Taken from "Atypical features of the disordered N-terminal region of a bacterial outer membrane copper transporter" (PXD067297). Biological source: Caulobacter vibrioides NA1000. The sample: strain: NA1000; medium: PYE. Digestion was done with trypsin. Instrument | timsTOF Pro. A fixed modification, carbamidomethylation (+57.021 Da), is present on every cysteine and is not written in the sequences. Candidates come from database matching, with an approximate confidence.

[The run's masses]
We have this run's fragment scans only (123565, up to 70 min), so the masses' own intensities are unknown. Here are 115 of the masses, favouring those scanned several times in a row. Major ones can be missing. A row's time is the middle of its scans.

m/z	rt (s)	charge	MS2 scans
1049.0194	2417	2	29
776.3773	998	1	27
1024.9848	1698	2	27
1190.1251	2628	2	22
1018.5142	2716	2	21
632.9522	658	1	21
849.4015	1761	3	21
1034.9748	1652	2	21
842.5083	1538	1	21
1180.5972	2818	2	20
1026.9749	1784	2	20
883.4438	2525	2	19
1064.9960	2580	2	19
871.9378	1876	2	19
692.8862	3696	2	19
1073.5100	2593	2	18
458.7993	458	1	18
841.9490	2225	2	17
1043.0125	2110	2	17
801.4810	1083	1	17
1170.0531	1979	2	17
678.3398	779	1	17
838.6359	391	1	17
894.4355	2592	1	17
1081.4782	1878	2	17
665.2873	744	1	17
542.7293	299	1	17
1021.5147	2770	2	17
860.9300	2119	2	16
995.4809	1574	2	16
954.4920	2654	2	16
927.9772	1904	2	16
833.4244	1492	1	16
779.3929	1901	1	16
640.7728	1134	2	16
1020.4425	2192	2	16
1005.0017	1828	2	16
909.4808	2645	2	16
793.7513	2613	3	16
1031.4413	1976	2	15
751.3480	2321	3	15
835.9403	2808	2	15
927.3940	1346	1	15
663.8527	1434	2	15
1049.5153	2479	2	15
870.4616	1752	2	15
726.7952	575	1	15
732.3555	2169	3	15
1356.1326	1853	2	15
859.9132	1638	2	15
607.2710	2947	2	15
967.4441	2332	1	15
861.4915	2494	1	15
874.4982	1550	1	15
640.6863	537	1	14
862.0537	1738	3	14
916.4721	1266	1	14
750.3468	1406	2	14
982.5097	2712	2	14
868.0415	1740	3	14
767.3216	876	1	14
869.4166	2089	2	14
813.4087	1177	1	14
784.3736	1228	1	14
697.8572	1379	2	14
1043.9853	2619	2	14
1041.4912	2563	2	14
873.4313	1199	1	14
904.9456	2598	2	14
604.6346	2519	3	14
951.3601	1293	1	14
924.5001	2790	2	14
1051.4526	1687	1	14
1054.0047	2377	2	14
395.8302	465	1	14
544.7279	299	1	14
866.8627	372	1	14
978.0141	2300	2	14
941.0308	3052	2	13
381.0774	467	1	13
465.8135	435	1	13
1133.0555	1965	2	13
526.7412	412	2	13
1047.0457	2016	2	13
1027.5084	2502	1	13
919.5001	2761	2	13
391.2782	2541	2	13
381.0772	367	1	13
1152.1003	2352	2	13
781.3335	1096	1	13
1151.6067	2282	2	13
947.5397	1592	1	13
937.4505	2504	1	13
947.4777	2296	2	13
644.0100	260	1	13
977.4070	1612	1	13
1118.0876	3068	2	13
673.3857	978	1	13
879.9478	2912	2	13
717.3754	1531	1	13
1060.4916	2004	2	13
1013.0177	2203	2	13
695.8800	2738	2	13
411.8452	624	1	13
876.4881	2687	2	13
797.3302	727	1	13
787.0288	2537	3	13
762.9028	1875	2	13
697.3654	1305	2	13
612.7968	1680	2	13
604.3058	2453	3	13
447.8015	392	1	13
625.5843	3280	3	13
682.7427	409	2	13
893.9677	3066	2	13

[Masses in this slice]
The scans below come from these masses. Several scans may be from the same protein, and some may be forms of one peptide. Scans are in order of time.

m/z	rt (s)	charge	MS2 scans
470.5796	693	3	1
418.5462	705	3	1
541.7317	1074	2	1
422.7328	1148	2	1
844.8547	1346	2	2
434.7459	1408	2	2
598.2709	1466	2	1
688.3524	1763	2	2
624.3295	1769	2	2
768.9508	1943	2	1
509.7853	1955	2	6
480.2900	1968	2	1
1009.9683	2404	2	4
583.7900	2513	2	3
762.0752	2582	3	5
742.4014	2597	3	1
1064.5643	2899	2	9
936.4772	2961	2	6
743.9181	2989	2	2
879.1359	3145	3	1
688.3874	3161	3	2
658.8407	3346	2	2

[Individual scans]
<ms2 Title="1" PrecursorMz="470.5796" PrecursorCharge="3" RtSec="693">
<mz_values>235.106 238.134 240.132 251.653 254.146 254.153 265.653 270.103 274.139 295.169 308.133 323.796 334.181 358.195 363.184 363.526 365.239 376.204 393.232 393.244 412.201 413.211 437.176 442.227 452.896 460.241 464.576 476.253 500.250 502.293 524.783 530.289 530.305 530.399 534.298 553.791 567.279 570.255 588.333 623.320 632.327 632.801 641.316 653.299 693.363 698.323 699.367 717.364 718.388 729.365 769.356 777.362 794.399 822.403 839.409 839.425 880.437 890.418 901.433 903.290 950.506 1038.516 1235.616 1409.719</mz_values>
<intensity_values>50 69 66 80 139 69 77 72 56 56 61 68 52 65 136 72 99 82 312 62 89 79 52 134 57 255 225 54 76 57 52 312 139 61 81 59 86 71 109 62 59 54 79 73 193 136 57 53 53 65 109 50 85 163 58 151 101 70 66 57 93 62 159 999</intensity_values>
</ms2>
Peptide: RHVHYEKPSEK (prob. 0.99)
Protein: Small ribosomal subunit protein bS21 (rpsU, Q9A3A7)
Fragment ions:
ion	m/z
b4^2	265.653
y3	363.184
a3	365.239
b3-NH3	376.204
b3	393.232
y4-H2O	442.227
y4	460.241
p-H2O^3	464.576
y8-H2O^2	500.250
b4	530.289
y5	588.333
b10-H2O^2	623.320
b10^2	632.327
b5	693.363
y6-H2O	699.367
y6	717.364
a6	794.399
b6	822.403
y7	880.437
b7	950.506
y10-H2O	1235.616
p	1409.719

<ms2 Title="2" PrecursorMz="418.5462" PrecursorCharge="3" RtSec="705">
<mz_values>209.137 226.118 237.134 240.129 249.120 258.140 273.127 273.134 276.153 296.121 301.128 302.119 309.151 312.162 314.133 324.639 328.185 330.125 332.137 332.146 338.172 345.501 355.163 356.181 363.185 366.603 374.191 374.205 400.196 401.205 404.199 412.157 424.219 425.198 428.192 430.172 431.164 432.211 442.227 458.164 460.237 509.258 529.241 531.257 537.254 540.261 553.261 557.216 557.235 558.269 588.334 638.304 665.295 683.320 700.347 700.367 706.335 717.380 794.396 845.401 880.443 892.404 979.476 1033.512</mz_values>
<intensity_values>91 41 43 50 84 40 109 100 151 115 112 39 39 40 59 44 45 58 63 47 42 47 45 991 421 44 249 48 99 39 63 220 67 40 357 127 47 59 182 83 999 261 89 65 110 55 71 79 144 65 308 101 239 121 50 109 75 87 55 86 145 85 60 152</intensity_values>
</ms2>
Relative to scan 1, the neutral mass is about 156.10 Da lighter. Shared peaks include that scan's y3, y4, y5, y6 and y7. Shifted by that mass: scan 1's b3 to 237.134 (b2 here), b4 to 374.191 (b3 here), b5 to 537.254 (b4 here), b7 to 794.396 (b6 here).
Peptide: HVHYEKPSEK (prob. 0.99)
Protein: Small ribosomal subunit protein bS21 (rpsU, Q9A3A7)
Fragment ions:
ion	m/z
a2	209.137
b2	237.134
y2-H2O	258.140
internal HY-CO	273.134
y2	276.153
internal PSE-H2O	296.121
internal HY	301.128
internal PSE	314.133
b3-H2O	356.181
y3	363.185
b3	374.191
internal VHY	400.196
internal HYE-H2O	412.157
internal HYE	430.172
y7-NH3^2	432.211
y4-H2O	442.227
y4	460.237
y8^2	509.258
internal VHYE	529.241
b4	537.254
internal HYEK	558.269
y5	588.334
y6-NH3	700.347
y6	717.380
b6	794.396
y7	880.443

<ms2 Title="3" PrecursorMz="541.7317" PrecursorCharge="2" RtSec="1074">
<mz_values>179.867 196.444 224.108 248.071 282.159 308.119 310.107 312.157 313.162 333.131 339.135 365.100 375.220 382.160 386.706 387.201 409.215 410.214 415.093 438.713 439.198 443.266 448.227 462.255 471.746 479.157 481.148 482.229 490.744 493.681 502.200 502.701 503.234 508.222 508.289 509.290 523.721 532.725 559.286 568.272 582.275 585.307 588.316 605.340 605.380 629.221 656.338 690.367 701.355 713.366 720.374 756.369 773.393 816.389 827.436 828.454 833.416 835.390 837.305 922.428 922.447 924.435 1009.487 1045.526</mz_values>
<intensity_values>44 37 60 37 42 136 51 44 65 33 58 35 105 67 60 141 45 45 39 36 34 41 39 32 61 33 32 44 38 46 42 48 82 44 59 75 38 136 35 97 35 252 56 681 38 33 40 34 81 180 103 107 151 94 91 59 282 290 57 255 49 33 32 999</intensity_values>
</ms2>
Peptide: CSDDPVYAR (prob. 0.99)
Protein: Thiazole synthase (thiG, B8GWN0)
Fragment ions:
ion	m/z
b2	248.071
internal DPV	312.157
y3	409.215
y4	508.289
p-H2O^2	532.725
y5-NH3	588.316
y5	605.340
y6	720.374
y7	835.390
b7	837.305
y8	922.428

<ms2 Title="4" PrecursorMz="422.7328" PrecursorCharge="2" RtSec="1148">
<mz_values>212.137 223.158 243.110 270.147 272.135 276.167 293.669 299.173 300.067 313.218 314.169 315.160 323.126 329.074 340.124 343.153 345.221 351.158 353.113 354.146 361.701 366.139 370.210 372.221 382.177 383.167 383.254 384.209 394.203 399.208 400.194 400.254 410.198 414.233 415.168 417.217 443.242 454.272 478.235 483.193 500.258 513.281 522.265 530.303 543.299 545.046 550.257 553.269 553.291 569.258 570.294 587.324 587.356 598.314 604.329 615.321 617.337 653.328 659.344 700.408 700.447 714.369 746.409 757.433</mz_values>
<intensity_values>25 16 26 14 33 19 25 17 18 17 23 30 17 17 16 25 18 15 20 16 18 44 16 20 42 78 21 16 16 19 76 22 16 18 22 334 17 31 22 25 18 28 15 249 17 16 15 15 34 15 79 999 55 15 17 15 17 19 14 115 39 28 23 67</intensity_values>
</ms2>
Peptide: SGLGIQNR (prob. 0.99)
Protein: Thiazole synthase (thiG, B8GWN0)
Fragment ions:
ion	m/z
internal QN	243.110
y2-NH3	272.135
b4	315.160
y3-H2O	399.208
y3-NH3	400.194
y3	417.217
y4-NH3	513.281
y4	530.303
y5-NH3	570.294
y5	587.324
b7-NH3	653.328
y6	700.408
y7	757.433

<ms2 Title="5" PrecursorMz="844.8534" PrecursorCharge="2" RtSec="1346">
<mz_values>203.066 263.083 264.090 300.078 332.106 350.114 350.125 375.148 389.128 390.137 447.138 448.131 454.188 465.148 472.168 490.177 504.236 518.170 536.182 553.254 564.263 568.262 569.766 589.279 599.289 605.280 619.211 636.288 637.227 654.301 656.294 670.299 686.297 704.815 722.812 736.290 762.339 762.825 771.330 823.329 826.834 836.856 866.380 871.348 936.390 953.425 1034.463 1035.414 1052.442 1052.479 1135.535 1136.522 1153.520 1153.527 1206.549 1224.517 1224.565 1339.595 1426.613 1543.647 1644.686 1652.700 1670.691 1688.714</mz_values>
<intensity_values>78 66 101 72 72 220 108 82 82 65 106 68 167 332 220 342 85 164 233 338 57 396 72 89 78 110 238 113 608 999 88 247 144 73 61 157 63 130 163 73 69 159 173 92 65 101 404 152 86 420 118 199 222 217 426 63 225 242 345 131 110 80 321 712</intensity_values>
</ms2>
Peptide: MNAHVTPDSVTADSDE (prob. 0.99)
Protein: Thiazole synthase (thiG, B8GWN0)
Fragment ions:
ion	m/z
internal DS	203.066
y2	263.083
y3-H2O	332.106
y3	350.125
internal TADS	375.148
internal ADSD	389.128
y4-H2O	447.138
b4	454.188
y4	465.148
y5-H2O	518.170
y5	536.182
b5	553.254
b11-H2O^2	568.262
y6-H2O	619.211
b6-H2O	636.288
y6	637.227
b6	654.301
b13^2	670.299
b14-H2O^2	704.815
y7	736.290
b15-NH3^2	762.825
b15^2	771.330
y8	823.329
b8	866.380
b9-NH3	936.390
b9	953.425
b10-H2O	1034.463
y10	1035.414
b10	1052.479
b11	1153.527
b12-H2O	1206.549
b12	1224.565
b13	1339.595
b14	1426.613

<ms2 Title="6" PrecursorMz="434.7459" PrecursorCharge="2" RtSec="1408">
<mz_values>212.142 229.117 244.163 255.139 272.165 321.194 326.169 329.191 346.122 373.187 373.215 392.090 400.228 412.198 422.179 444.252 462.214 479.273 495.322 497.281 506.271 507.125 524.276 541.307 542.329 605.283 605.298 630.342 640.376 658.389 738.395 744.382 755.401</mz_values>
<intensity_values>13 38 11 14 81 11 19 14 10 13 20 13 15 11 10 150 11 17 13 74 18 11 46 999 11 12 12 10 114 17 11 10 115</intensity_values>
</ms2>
Peptide: LDVPATPR (prob. 0.90)
Protein: Thiol:disulfide interchange protein tlpA (CCNA_02293, A0A0H3CAB2)
Fragment ions:
ion	m/z
b2	229.117
y2-NH3	255.139
y3	373.215
y4	444.252
y5-NH3	524.276
y5	541.307
y6	640.376
y7	755.401

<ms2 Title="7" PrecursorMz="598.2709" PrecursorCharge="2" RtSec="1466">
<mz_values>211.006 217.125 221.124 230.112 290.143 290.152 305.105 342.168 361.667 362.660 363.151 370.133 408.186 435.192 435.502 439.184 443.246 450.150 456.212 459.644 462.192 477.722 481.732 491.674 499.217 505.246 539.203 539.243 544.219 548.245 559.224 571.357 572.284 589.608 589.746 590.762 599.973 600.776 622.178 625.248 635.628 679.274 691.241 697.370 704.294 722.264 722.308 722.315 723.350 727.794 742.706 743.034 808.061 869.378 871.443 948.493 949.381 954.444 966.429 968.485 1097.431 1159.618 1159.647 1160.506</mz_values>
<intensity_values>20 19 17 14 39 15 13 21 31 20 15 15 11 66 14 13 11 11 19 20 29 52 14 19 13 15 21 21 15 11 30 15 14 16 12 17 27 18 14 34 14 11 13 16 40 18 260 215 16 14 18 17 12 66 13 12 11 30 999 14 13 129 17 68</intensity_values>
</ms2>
Peptide: TQPFPYGDDR (prob. 0.99)
Protein: Acetyltransferase (CCNA_00914, A0A0H3C5W8)
Fragment ions:
ion	m/z
b2	230.112
y2	290.143
y7^2	435.192
y4	462.192
internal PFPY	505.246
y9-NH3^2	539.243
y5	625.248
y6-H2O	704.294
y6	722.308
y7	869.378
y8	966.429

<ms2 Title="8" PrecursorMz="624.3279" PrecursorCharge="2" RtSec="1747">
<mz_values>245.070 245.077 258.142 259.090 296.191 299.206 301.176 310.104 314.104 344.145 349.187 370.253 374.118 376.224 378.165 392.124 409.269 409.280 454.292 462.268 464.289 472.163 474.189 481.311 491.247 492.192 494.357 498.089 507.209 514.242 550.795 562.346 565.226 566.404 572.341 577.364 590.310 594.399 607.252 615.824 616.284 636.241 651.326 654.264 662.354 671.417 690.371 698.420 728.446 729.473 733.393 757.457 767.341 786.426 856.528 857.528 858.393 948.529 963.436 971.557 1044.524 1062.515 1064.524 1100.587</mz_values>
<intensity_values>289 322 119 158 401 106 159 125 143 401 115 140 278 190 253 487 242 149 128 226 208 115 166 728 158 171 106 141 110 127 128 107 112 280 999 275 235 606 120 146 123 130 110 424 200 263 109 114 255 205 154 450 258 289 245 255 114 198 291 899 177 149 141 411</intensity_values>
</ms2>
Peptide: GKPVVIYVDEE (prob. 0.99)
Protein: Uncharacterized protein (CCNA_00923, A0A0H3C4Y4)
Fragment ions:
ion	m/z
y2-H2O	259.090
internal VDE	344.145
y3-H2O	374.118
internal YVD	378.165
y3	392.124
internal PVVI	409.280
b5-NH3	464.289
b5	481.311
internal IYVD	491.247
internal YVDE	507.209
b10^2	550.795
a6	566.404
internal PVVIY	572.341
b6-NH3	577.364
b6	594.399
p-NH3^2	615.824
y5-H2O	636.241
y5	654.264
b7	757.457
y6	767.341
b8	856.528
b8 M+1	857.528
b9	971.557
y9-H2O	1044.524
y9	1062.515
b10	1100.587

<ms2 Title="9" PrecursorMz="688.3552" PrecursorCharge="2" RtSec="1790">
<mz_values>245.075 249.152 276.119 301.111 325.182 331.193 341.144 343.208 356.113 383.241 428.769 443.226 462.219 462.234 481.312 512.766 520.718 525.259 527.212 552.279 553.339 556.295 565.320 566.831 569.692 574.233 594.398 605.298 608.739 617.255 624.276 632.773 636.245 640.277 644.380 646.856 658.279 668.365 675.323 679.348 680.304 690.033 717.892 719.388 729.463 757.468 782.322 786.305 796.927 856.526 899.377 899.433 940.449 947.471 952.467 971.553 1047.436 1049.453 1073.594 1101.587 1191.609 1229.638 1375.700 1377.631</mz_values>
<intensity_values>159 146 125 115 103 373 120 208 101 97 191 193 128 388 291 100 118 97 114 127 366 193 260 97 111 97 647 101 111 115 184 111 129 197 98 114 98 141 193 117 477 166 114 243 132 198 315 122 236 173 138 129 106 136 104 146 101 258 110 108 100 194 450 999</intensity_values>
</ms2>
Compared with scan 8, this peptide measures about 128.05 Da heavier. Shared peaks include that scan's b5, b6, b7, b8 and b9. Shifted by that mass: scan 8's y5 to 782.322 (y7 here).
Peptide: GKPVVIYVDEEGA (prob. 0.99)
Protein: Uncharacterized protein (CCNA_00923, A0A0H3C4Y4)
Fragment ions:
ion	m/z
y3	276.119
b8^2	428.769
b5	481.312
b6	594.398
p-H2O^2	679.348
a7	729.463
b7	757.468
y7	782.322
b8	856.526
b9	971.553
b11	1229.638

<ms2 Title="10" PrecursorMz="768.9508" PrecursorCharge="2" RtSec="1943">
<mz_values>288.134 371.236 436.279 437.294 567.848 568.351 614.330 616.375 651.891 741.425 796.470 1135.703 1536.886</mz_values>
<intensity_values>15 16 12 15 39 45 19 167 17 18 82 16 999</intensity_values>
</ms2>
Peptide: FSAPPLKPSQIPVR (prob. 0.90)
Protein: Uncharacterized protein (CCNA_00923, A0A0H3C4Y4)
Fragment ions:
ion	m/z
b3-H2O	288.134
y3	371.236
y10^2	567.848
y10^2 M+1	568.351
y11^2	616.375
y12^2	651.891
b7	741.425
y7	796.470
p	1536.886

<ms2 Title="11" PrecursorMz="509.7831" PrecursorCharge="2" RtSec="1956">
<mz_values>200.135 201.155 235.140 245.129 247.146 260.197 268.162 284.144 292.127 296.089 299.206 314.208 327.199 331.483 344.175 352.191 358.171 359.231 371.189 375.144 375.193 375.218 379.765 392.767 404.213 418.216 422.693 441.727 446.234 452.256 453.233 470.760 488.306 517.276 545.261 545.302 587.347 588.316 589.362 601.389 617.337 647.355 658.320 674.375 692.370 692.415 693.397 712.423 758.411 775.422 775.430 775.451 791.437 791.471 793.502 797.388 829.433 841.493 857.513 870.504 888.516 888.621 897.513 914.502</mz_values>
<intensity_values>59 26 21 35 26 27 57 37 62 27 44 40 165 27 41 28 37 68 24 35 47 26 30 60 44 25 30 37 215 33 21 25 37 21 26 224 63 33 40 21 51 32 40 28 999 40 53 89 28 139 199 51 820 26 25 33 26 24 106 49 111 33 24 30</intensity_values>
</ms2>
Peptide: NLVFVAAER (prob. 0.99)
Protein: TetR-family transcriptional regulator (CCNA_02161, A0A0H3C9Q1)
Fragment ions:
ion	m/z
a3	299.206
b3	327.199
y3-NH3	358.171
internal VAAE	371.189
y3	375.193
y4	446.234
y5	545.302
y6	692.370
y7	791.437

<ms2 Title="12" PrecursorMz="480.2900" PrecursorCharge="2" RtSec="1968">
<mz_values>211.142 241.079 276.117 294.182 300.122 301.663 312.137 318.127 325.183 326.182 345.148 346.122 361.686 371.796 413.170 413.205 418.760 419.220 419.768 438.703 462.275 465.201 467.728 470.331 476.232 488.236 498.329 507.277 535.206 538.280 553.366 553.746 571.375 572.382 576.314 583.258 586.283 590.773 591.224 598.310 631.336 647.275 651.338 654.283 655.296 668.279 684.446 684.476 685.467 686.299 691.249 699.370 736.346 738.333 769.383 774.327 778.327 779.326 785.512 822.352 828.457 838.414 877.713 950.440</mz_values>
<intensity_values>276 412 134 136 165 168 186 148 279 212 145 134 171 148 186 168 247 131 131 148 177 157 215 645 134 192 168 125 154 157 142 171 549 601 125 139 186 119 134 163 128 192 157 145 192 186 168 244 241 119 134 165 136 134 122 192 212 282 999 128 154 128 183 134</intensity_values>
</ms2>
Peptide: SSTLTPLLK (prob. 0.98)
Protein: MarR-family transcriptional regulator (CCNA_00962, A0A0H3C6T1)
Fragment ions:
ion	m/z
b3	276.117
y4	470.331
y5-H2O	553.366
y5	571.375
y6	684.476
y7	785.512

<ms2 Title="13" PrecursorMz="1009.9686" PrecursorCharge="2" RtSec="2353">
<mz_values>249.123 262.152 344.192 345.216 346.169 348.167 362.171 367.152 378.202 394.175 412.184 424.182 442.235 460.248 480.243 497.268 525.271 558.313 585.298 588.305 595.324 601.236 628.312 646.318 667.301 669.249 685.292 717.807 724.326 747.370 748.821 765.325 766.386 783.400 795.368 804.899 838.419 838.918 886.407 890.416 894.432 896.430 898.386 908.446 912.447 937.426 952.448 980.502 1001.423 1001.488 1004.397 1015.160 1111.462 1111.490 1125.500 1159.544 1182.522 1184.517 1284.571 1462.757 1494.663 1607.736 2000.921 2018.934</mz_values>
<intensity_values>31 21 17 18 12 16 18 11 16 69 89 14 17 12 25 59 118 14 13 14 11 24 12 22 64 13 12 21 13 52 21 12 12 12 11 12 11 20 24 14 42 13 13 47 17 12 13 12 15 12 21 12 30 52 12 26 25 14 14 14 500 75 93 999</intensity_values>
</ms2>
Peptide: FTYLPNTAGCFTGEDAVR (prob. 0.99)
Protein: Thiazole synthase (thiG, B8GWN0)
Fragment ions:
ion	m/z
b2	249.123
internal TYL	378.202
b3-H2O	394.175
b3	412.184
y4-H2O	442.235
y4	460.248
b4	525.271
internal PNTAGC	601.236
y6-H2O	628.312
y6	646.318
y7	747.370
y15-H2O^2	795.368
y8	894.432
b8	908.446
y10	1111.490
b10	1125.500
y11	1182.522
y14	1494.663
y15	1607.736
p	2018.934

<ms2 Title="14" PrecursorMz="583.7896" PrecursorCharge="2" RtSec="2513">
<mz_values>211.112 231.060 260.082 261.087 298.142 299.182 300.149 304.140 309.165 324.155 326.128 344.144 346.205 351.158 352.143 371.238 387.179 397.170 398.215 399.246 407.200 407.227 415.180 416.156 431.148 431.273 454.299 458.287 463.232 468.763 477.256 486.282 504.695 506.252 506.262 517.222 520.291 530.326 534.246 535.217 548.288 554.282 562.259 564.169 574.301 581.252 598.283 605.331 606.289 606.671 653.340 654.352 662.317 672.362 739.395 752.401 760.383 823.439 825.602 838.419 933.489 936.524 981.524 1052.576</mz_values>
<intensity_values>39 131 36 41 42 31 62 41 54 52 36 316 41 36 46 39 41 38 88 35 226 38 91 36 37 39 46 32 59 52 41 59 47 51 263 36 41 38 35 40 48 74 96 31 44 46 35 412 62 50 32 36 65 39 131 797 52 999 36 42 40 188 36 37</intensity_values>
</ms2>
Peptide: DDLAFVVMEK (prob. 0.99)
Protein: Acetyltransferase (CCNA_00914, A0A0H3C5W8)
Fragment ions:
ion	m/z
b2	231.060
b3	344.144
b4-H2O	397.170
y3	407.200
b4	415.180
y8^2	468.763
y4	506.262
b5	562.259
y5	605.331
y6	752.401
b7	760.383
y7	823.439
y8	936.524

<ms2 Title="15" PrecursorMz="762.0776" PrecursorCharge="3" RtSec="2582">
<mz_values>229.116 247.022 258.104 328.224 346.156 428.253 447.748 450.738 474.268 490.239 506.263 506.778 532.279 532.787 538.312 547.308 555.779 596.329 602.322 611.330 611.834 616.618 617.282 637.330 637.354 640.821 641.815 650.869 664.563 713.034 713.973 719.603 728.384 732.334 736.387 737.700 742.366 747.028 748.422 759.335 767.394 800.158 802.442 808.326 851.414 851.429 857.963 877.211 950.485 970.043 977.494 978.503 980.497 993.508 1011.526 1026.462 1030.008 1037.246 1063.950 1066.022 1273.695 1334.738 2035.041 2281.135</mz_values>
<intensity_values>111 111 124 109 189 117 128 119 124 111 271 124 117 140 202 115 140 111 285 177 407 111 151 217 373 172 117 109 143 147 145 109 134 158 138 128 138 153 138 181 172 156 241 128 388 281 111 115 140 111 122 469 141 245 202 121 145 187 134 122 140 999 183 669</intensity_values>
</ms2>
Peptide: RVNLTDPSQPLLVDYVKPTE (prob. 0.90)
Protein: Thiazole synthase (thiG, B8GWN0)
Fragment ions:
ion	m/z
y4-NH3^2	229.116
y3	346.156
internal VNLT	428.253
b9^2	506.263
y9^2	532.279
b11-H2O^2	602.322
b11^2	611.330
y11^2	637.354
y6	736.387
y7	851.414
y8	950.485
b17^2	970.043
b9-H2O	993.508
b9	1011.526
y11	1273.695
b12	1334.738

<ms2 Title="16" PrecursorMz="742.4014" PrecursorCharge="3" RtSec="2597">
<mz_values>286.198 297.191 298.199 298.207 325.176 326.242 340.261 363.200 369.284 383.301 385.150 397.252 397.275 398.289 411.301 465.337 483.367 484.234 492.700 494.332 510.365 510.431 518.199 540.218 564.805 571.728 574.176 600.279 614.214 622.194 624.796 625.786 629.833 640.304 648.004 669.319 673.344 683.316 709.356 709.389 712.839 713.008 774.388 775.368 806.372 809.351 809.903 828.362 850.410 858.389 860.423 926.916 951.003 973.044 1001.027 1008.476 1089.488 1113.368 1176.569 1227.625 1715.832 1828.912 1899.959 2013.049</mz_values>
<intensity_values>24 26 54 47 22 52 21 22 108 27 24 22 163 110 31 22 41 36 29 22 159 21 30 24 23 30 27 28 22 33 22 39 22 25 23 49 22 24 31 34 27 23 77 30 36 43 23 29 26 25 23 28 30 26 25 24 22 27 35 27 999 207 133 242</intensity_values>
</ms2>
Peptide: VILALPATVDGQTTAHYIADR (prob. 0.80) or another sequence or form (prob. 0.20)
Protein: Recombination protein RecR (recR, B8GYE0), if the peptide is right
Fragment ions:
ion	m/z
b3	326.242
a4	369.284
b4	397.275
b5	510.365
y6	774.388
y15^2	809.903
y16	1715.832
y17	1828.912
y18	1899.959
y19	2013.049

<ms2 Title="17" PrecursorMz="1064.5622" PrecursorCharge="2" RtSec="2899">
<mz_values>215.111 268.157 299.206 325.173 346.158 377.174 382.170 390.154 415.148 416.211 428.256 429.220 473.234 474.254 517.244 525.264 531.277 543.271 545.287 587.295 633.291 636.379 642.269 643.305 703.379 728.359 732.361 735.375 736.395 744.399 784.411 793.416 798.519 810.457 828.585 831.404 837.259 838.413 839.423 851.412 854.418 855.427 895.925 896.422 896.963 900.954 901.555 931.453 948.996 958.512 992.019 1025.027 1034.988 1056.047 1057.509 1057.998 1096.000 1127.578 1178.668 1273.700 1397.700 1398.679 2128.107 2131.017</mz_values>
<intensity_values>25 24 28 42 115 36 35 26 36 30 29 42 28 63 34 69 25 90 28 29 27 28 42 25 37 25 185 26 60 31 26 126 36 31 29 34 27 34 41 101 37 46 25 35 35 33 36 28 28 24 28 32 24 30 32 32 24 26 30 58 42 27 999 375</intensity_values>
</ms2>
Relative to scan 15, this peptide measures about 156.10 Da lighter. The peaks in common include scan 15's y3, y6, y7 and y11. Moved by the same mass: that scan's b9 to 855.427 (b8 here).
Peptide: VNLTDPSQPLLVDYVKPTE (prob. 0.90)
Protein: Thiazole synthase (thiG, B8GWN0)
Fragment ions:
ion	m/z
a3	299.206
y3	346.158
b4	428.256
y4	474.254
b5-H2O	525.264
b5	543.271
y6	736.395
y14-H2O^2	784.411
y14^2	793.416
y7	851.412
b8	855.427
y17-H2O^2	948.996
p-NH3^2	1056.047
y11	1273.700
p	2128.107

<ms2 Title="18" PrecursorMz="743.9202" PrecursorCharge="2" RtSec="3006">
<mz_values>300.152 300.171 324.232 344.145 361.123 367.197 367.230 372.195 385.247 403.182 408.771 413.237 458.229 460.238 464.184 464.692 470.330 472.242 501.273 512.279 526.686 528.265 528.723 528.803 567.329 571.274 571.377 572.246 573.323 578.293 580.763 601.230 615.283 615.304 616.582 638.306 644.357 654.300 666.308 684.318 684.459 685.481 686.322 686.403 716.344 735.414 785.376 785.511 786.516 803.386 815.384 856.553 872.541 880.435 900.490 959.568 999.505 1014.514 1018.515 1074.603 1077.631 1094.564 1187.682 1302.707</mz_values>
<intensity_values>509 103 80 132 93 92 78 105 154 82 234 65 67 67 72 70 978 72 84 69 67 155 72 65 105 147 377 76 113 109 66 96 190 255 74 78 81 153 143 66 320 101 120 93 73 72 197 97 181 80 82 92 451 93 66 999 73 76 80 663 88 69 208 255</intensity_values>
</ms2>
Relative to scan 12, this peptide measures about 527.26 Da heavier. The peaks in common include scan 12's y4, y5 and y7. Moved by the same mass: that scan's b3 to 803.386 (b8 here).
Peptide: ALDLDSSTLTPLLK (prob. 0.99)
Protein: MarR-family transcriptional regulator (CCNA_00962, A0A0H3C6T1)
Fragment ions:
ion	m/z
b3	300.152
internal DLD	344.145
internal LDSS	403.182
b4	413.237
y4	470.330
b5	528.265
y10-H2O^2	528.803
y5	571.377
b6	615.304
b7-H2O	684.318
y6	684.459
p-NH3^2	735.414
b8-H2O	785.376
y7	785.511
b8	803.386
y8	872.541
y9	959.568
b10-H2O	999.505
y10	1074.603
y11	1187.682
y12	1302.707

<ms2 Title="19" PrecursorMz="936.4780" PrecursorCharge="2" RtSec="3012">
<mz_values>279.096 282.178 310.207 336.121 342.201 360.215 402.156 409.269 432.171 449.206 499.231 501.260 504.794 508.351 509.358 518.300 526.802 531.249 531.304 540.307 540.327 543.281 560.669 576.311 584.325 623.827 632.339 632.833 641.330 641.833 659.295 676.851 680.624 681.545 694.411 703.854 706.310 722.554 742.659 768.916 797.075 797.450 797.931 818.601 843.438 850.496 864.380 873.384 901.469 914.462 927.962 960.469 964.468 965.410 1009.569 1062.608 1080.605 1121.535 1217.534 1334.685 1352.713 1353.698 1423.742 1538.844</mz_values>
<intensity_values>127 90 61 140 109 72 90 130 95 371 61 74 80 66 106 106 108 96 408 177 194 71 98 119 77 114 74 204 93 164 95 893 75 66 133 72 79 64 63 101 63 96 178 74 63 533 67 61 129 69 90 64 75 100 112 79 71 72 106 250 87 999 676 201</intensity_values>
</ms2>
Peptide: VPVLVDAGVGTASDAAIGME (prob. 0.99)
Protein: Thiazole synthase (thiG, B8GWN0)
Fragment ions:
ion	m/z
y2	279.096
y3	336.121
y4	449.206
b5	508.351
b7	694.411
y7	706.310
b9	850.496
y9	864.380
p-NH3^2	927.962
y10	965.410
y12	1121.535
b15-H2O	1334.685
b15	1352.713
b16	1423.742

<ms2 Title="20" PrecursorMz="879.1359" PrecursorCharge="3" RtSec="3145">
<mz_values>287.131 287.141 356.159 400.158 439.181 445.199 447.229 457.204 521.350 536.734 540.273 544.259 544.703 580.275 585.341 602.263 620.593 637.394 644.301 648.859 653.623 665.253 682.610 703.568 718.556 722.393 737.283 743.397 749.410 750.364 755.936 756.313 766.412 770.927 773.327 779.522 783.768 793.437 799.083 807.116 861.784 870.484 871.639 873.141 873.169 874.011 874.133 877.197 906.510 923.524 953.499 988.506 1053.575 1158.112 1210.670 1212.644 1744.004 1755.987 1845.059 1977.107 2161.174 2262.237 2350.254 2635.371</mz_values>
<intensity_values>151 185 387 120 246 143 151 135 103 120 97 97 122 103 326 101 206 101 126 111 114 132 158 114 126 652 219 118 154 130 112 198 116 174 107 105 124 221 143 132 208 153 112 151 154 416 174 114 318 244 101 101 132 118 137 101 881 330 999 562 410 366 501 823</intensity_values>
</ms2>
Peptide: TNASTGQMTPATSGVLLVLAHPALER (prob. 0.90)
Protein: NAD(P)H-quinone reductase (CCNA_00205, A0A0H3C4P7)
Fragment ions:
ion	m/z
b3	287.131
b4-H2O	356.159
b5-H2O	457.204
y5	585.341
y6	722.393
b8-H2O	773.327
y7	793.437
p-H2O^3	873.141
y8	906.510
b24-NH3^2	1158.112
y24^2	1210.670
y17	1744.004
y18	1845.059
y21	2161.174
y22	2262.237
p	2635.371

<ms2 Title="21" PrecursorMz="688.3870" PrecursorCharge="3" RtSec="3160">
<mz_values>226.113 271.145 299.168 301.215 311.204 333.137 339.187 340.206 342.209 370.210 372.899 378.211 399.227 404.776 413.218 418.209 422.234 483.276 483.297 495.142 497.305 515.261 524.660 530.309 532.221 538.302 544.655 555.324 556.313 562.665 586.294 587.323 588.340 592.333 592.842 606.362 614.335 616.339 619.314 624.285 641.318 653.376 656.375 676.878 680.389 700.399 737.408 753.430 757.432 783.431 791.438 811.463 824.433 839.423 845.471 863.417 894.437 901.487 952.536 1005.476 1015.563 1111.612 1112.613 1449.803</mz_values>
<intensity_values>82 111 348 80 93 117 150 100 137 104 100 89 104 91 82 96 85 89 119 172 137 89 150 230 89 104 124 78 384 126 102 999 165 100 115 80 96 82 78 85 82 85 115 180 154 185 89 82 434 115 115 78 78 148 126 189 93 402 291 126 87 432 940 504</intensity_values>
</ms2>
Compared with scan 4, the neutral mass is about 1218.69 Da heavier. Shared peaks include scan 4's y4, y5, y6 and y7.
Peptide: AGAVAIMPLGAPIGSGLGIQNR (prob. 0.99)
Protein: Thiazole synthase (thiG, B8GWN0)
Fragment ions:
ion	m/z
b4	299.168
b5	370.210
internal AIMP	413.218
b6	483.297
y4	530.309
y11^2	556.313
y5	587.323
b7	614.335
y14^2	676.878
y6	700.399
y7	757.432
y9	901.487
b11	952.536
y11	1111.612
y15	1449.803

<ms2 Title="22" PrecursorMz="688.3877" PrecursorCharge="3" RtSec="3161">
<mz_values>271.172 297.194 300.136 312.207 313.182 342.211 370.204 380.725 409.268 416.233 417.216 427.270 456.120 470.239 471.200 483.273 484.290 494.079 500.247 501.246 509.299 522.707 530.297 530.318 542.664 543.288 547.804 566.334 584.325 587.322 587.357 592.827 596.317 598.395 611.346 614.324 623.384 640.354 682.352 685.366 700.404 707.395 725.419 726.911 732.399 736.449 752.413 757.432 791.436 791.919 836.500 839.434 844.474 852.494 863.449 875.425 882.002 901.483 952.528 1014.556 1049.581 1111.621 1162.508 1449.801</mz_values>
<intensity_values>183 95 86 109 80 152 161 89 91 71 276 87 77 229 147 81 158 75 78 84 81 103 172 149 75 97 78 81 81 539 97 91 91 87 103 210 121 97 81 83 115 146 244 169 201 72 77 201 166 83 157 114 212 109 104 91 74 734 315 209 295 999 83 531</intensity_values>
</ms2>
The same precursor as scan 21 and at about the same time. Recurring here: that scan's b11, y4, y5, y6, y7, y9, y11 and y15.
Peptide: AGAVAIMPLGAPIGSGLGIQNR (prob. 0.98)
Protein: Thiazole synthase (thiG, B8GWN0)
Fragment ions:
ion	m/z
a5	342.211
b5	370.204
y3	417.216
y4	530.297
y11-NH3^2	547.804
y5	587.322
b7-H2O	596.317
y13-H2O^2	611.346
b7	614.324
y6	700.404
y15^2	725.419
y7	757.432
y8	844.474
y9	901.483
b11	952.528
y10	1014.556
b12	1049.581
y11	1111.621
y15	1449.801

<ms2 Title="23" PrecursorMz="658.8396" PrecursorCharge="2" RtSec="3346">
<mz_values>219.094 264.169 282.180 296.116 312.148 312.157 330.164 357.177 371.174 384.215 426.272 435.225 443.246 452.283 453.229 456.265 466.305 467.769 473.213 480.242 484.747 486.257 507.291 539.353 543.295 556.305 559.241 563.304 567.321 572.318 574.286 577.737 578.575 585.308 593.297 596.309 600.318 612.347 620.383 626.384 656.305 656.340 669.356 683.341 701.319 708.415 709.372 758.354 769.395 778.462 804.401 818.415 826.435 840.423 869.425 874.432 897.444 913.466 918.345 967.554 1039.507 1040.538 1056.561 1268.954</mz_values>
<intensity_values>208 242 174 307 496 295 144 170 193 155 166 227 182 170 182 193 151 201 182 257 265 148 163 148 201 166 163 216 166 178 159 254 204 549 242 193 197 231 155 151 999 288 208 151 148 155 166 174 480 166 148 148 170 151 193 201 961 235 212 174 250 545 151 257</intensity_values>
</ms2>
Peptide: DTLLAPLATAMAE (prob. 0.50) or another sequence or form (prob. 0.50)
Protein: Recombination protein RecR (recR, B8GYE0), if the peptide is right
Fragment ions:
ion	m/z
y2	219.094
b3-H2O	312.157
b3	330.164
b4	443.246
y9	874.432
b10	967.554

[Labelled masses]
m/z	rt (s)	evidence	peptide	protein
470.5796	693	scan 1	RHVHYEKPSEK	rpsU
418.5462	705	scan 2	HVHYEKPSEK	rpsU
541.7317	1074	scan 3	CSDDPVYAR	thiG
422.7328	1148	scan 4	SGLGIQNR	thiG
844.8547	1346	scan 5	MNAHVTPDSVTADSDE	thiG
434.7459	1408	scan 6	LDVPATPR	Thiol:disulfide interchange protein tlpA (A0A0H3CAB2)
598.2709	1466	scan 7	TQPFPYGDDR	Acetyltransferase (A0A0H3C5W8)
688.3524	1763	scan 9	GKPVVIYVDEEGA	Uncharacterized protein (A0A0H3C4Y4)
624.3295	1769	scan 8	GKPVVIYVDEE	Uncharacterized protein (A0A0H3C4Y4)
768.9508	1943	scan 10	FSAPPLKPSQIPVR	Uncharacterized protein (A0A0H3C4Y4)
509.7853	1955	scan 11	NLVFVAAER	TetR-family transcriptional regulator (A0A0H3C9Q1)
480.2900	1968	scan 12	SSTLTPLLK	MarR-family transcriptional regulator (A0A0H3C6T1)
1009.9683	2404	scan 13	FTYLPNTAGCFTGEDAVR	thiG
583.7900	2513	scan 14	DDLAFVVMEK	Acetyltransferase (A0A0H3C5W8)
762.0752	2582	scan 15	RVNLTDPSQPLLVDYVKPTE	thiG
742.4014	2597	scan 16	VILALPATVDGQTTAHYIADR (uncertain)	recR, if the peptide is right
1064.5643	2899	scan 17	VNLTDPSQPLLVDYVKPTE	thiG
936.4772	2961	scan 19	VPVLVDAGVGTASDAAIGME	thiG
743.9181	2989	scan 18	ALDLDSSTLTPLLK	MarR-family transcriptional regulator (A0A0H3C6T1)
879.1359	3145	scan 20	TNASTGQMTPATSGVLLVLAHPALER	NAD(P)H-quinone reductase (A0A0H3C4P7)
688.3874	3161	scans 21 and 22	AGAVAIMPLGAPIGSGLGIQNR	thiG
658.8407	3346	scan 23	DTLLAPLATAMAE (only a guess)	recR, if the peptide is right

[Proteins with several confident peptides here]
- Scans 1 and 2: 2 peptides of Small ribosomal subunit protein bS21 (rpsU, Q9A3A7). These scans cover residues 43-53 of its 87 residues.
- Scans 3, 4, 5, 13, 15, 17, 19, 21 and 22: 8 peptides of Thiazole synthase (thiG, B8GWN0). These scans cover residues 1-16, 60-97, 147-155, 160-181 and 193-212 of its 269 residues.
- Scans 7 and 14: 2 peptides of Acetyltransferase (CCNA_00914, A0A0H3C5W8). These scans cover residues 148-157 and 164-173 of its 175 residues.
- Scans 8, 9 and 10: 3 peptides of Uncharacterized protein (CCNA_00923, A0A0H3C4Y4). These scans cover residues 65-78 and 98-110 of its 110 residues.
- Scans 12 and 18: 2 peptides of MarR-family transcriptional regulator (CCNA_00962, A0A0H3C6T1). These scans cover residues 70-83 of its 148 residues.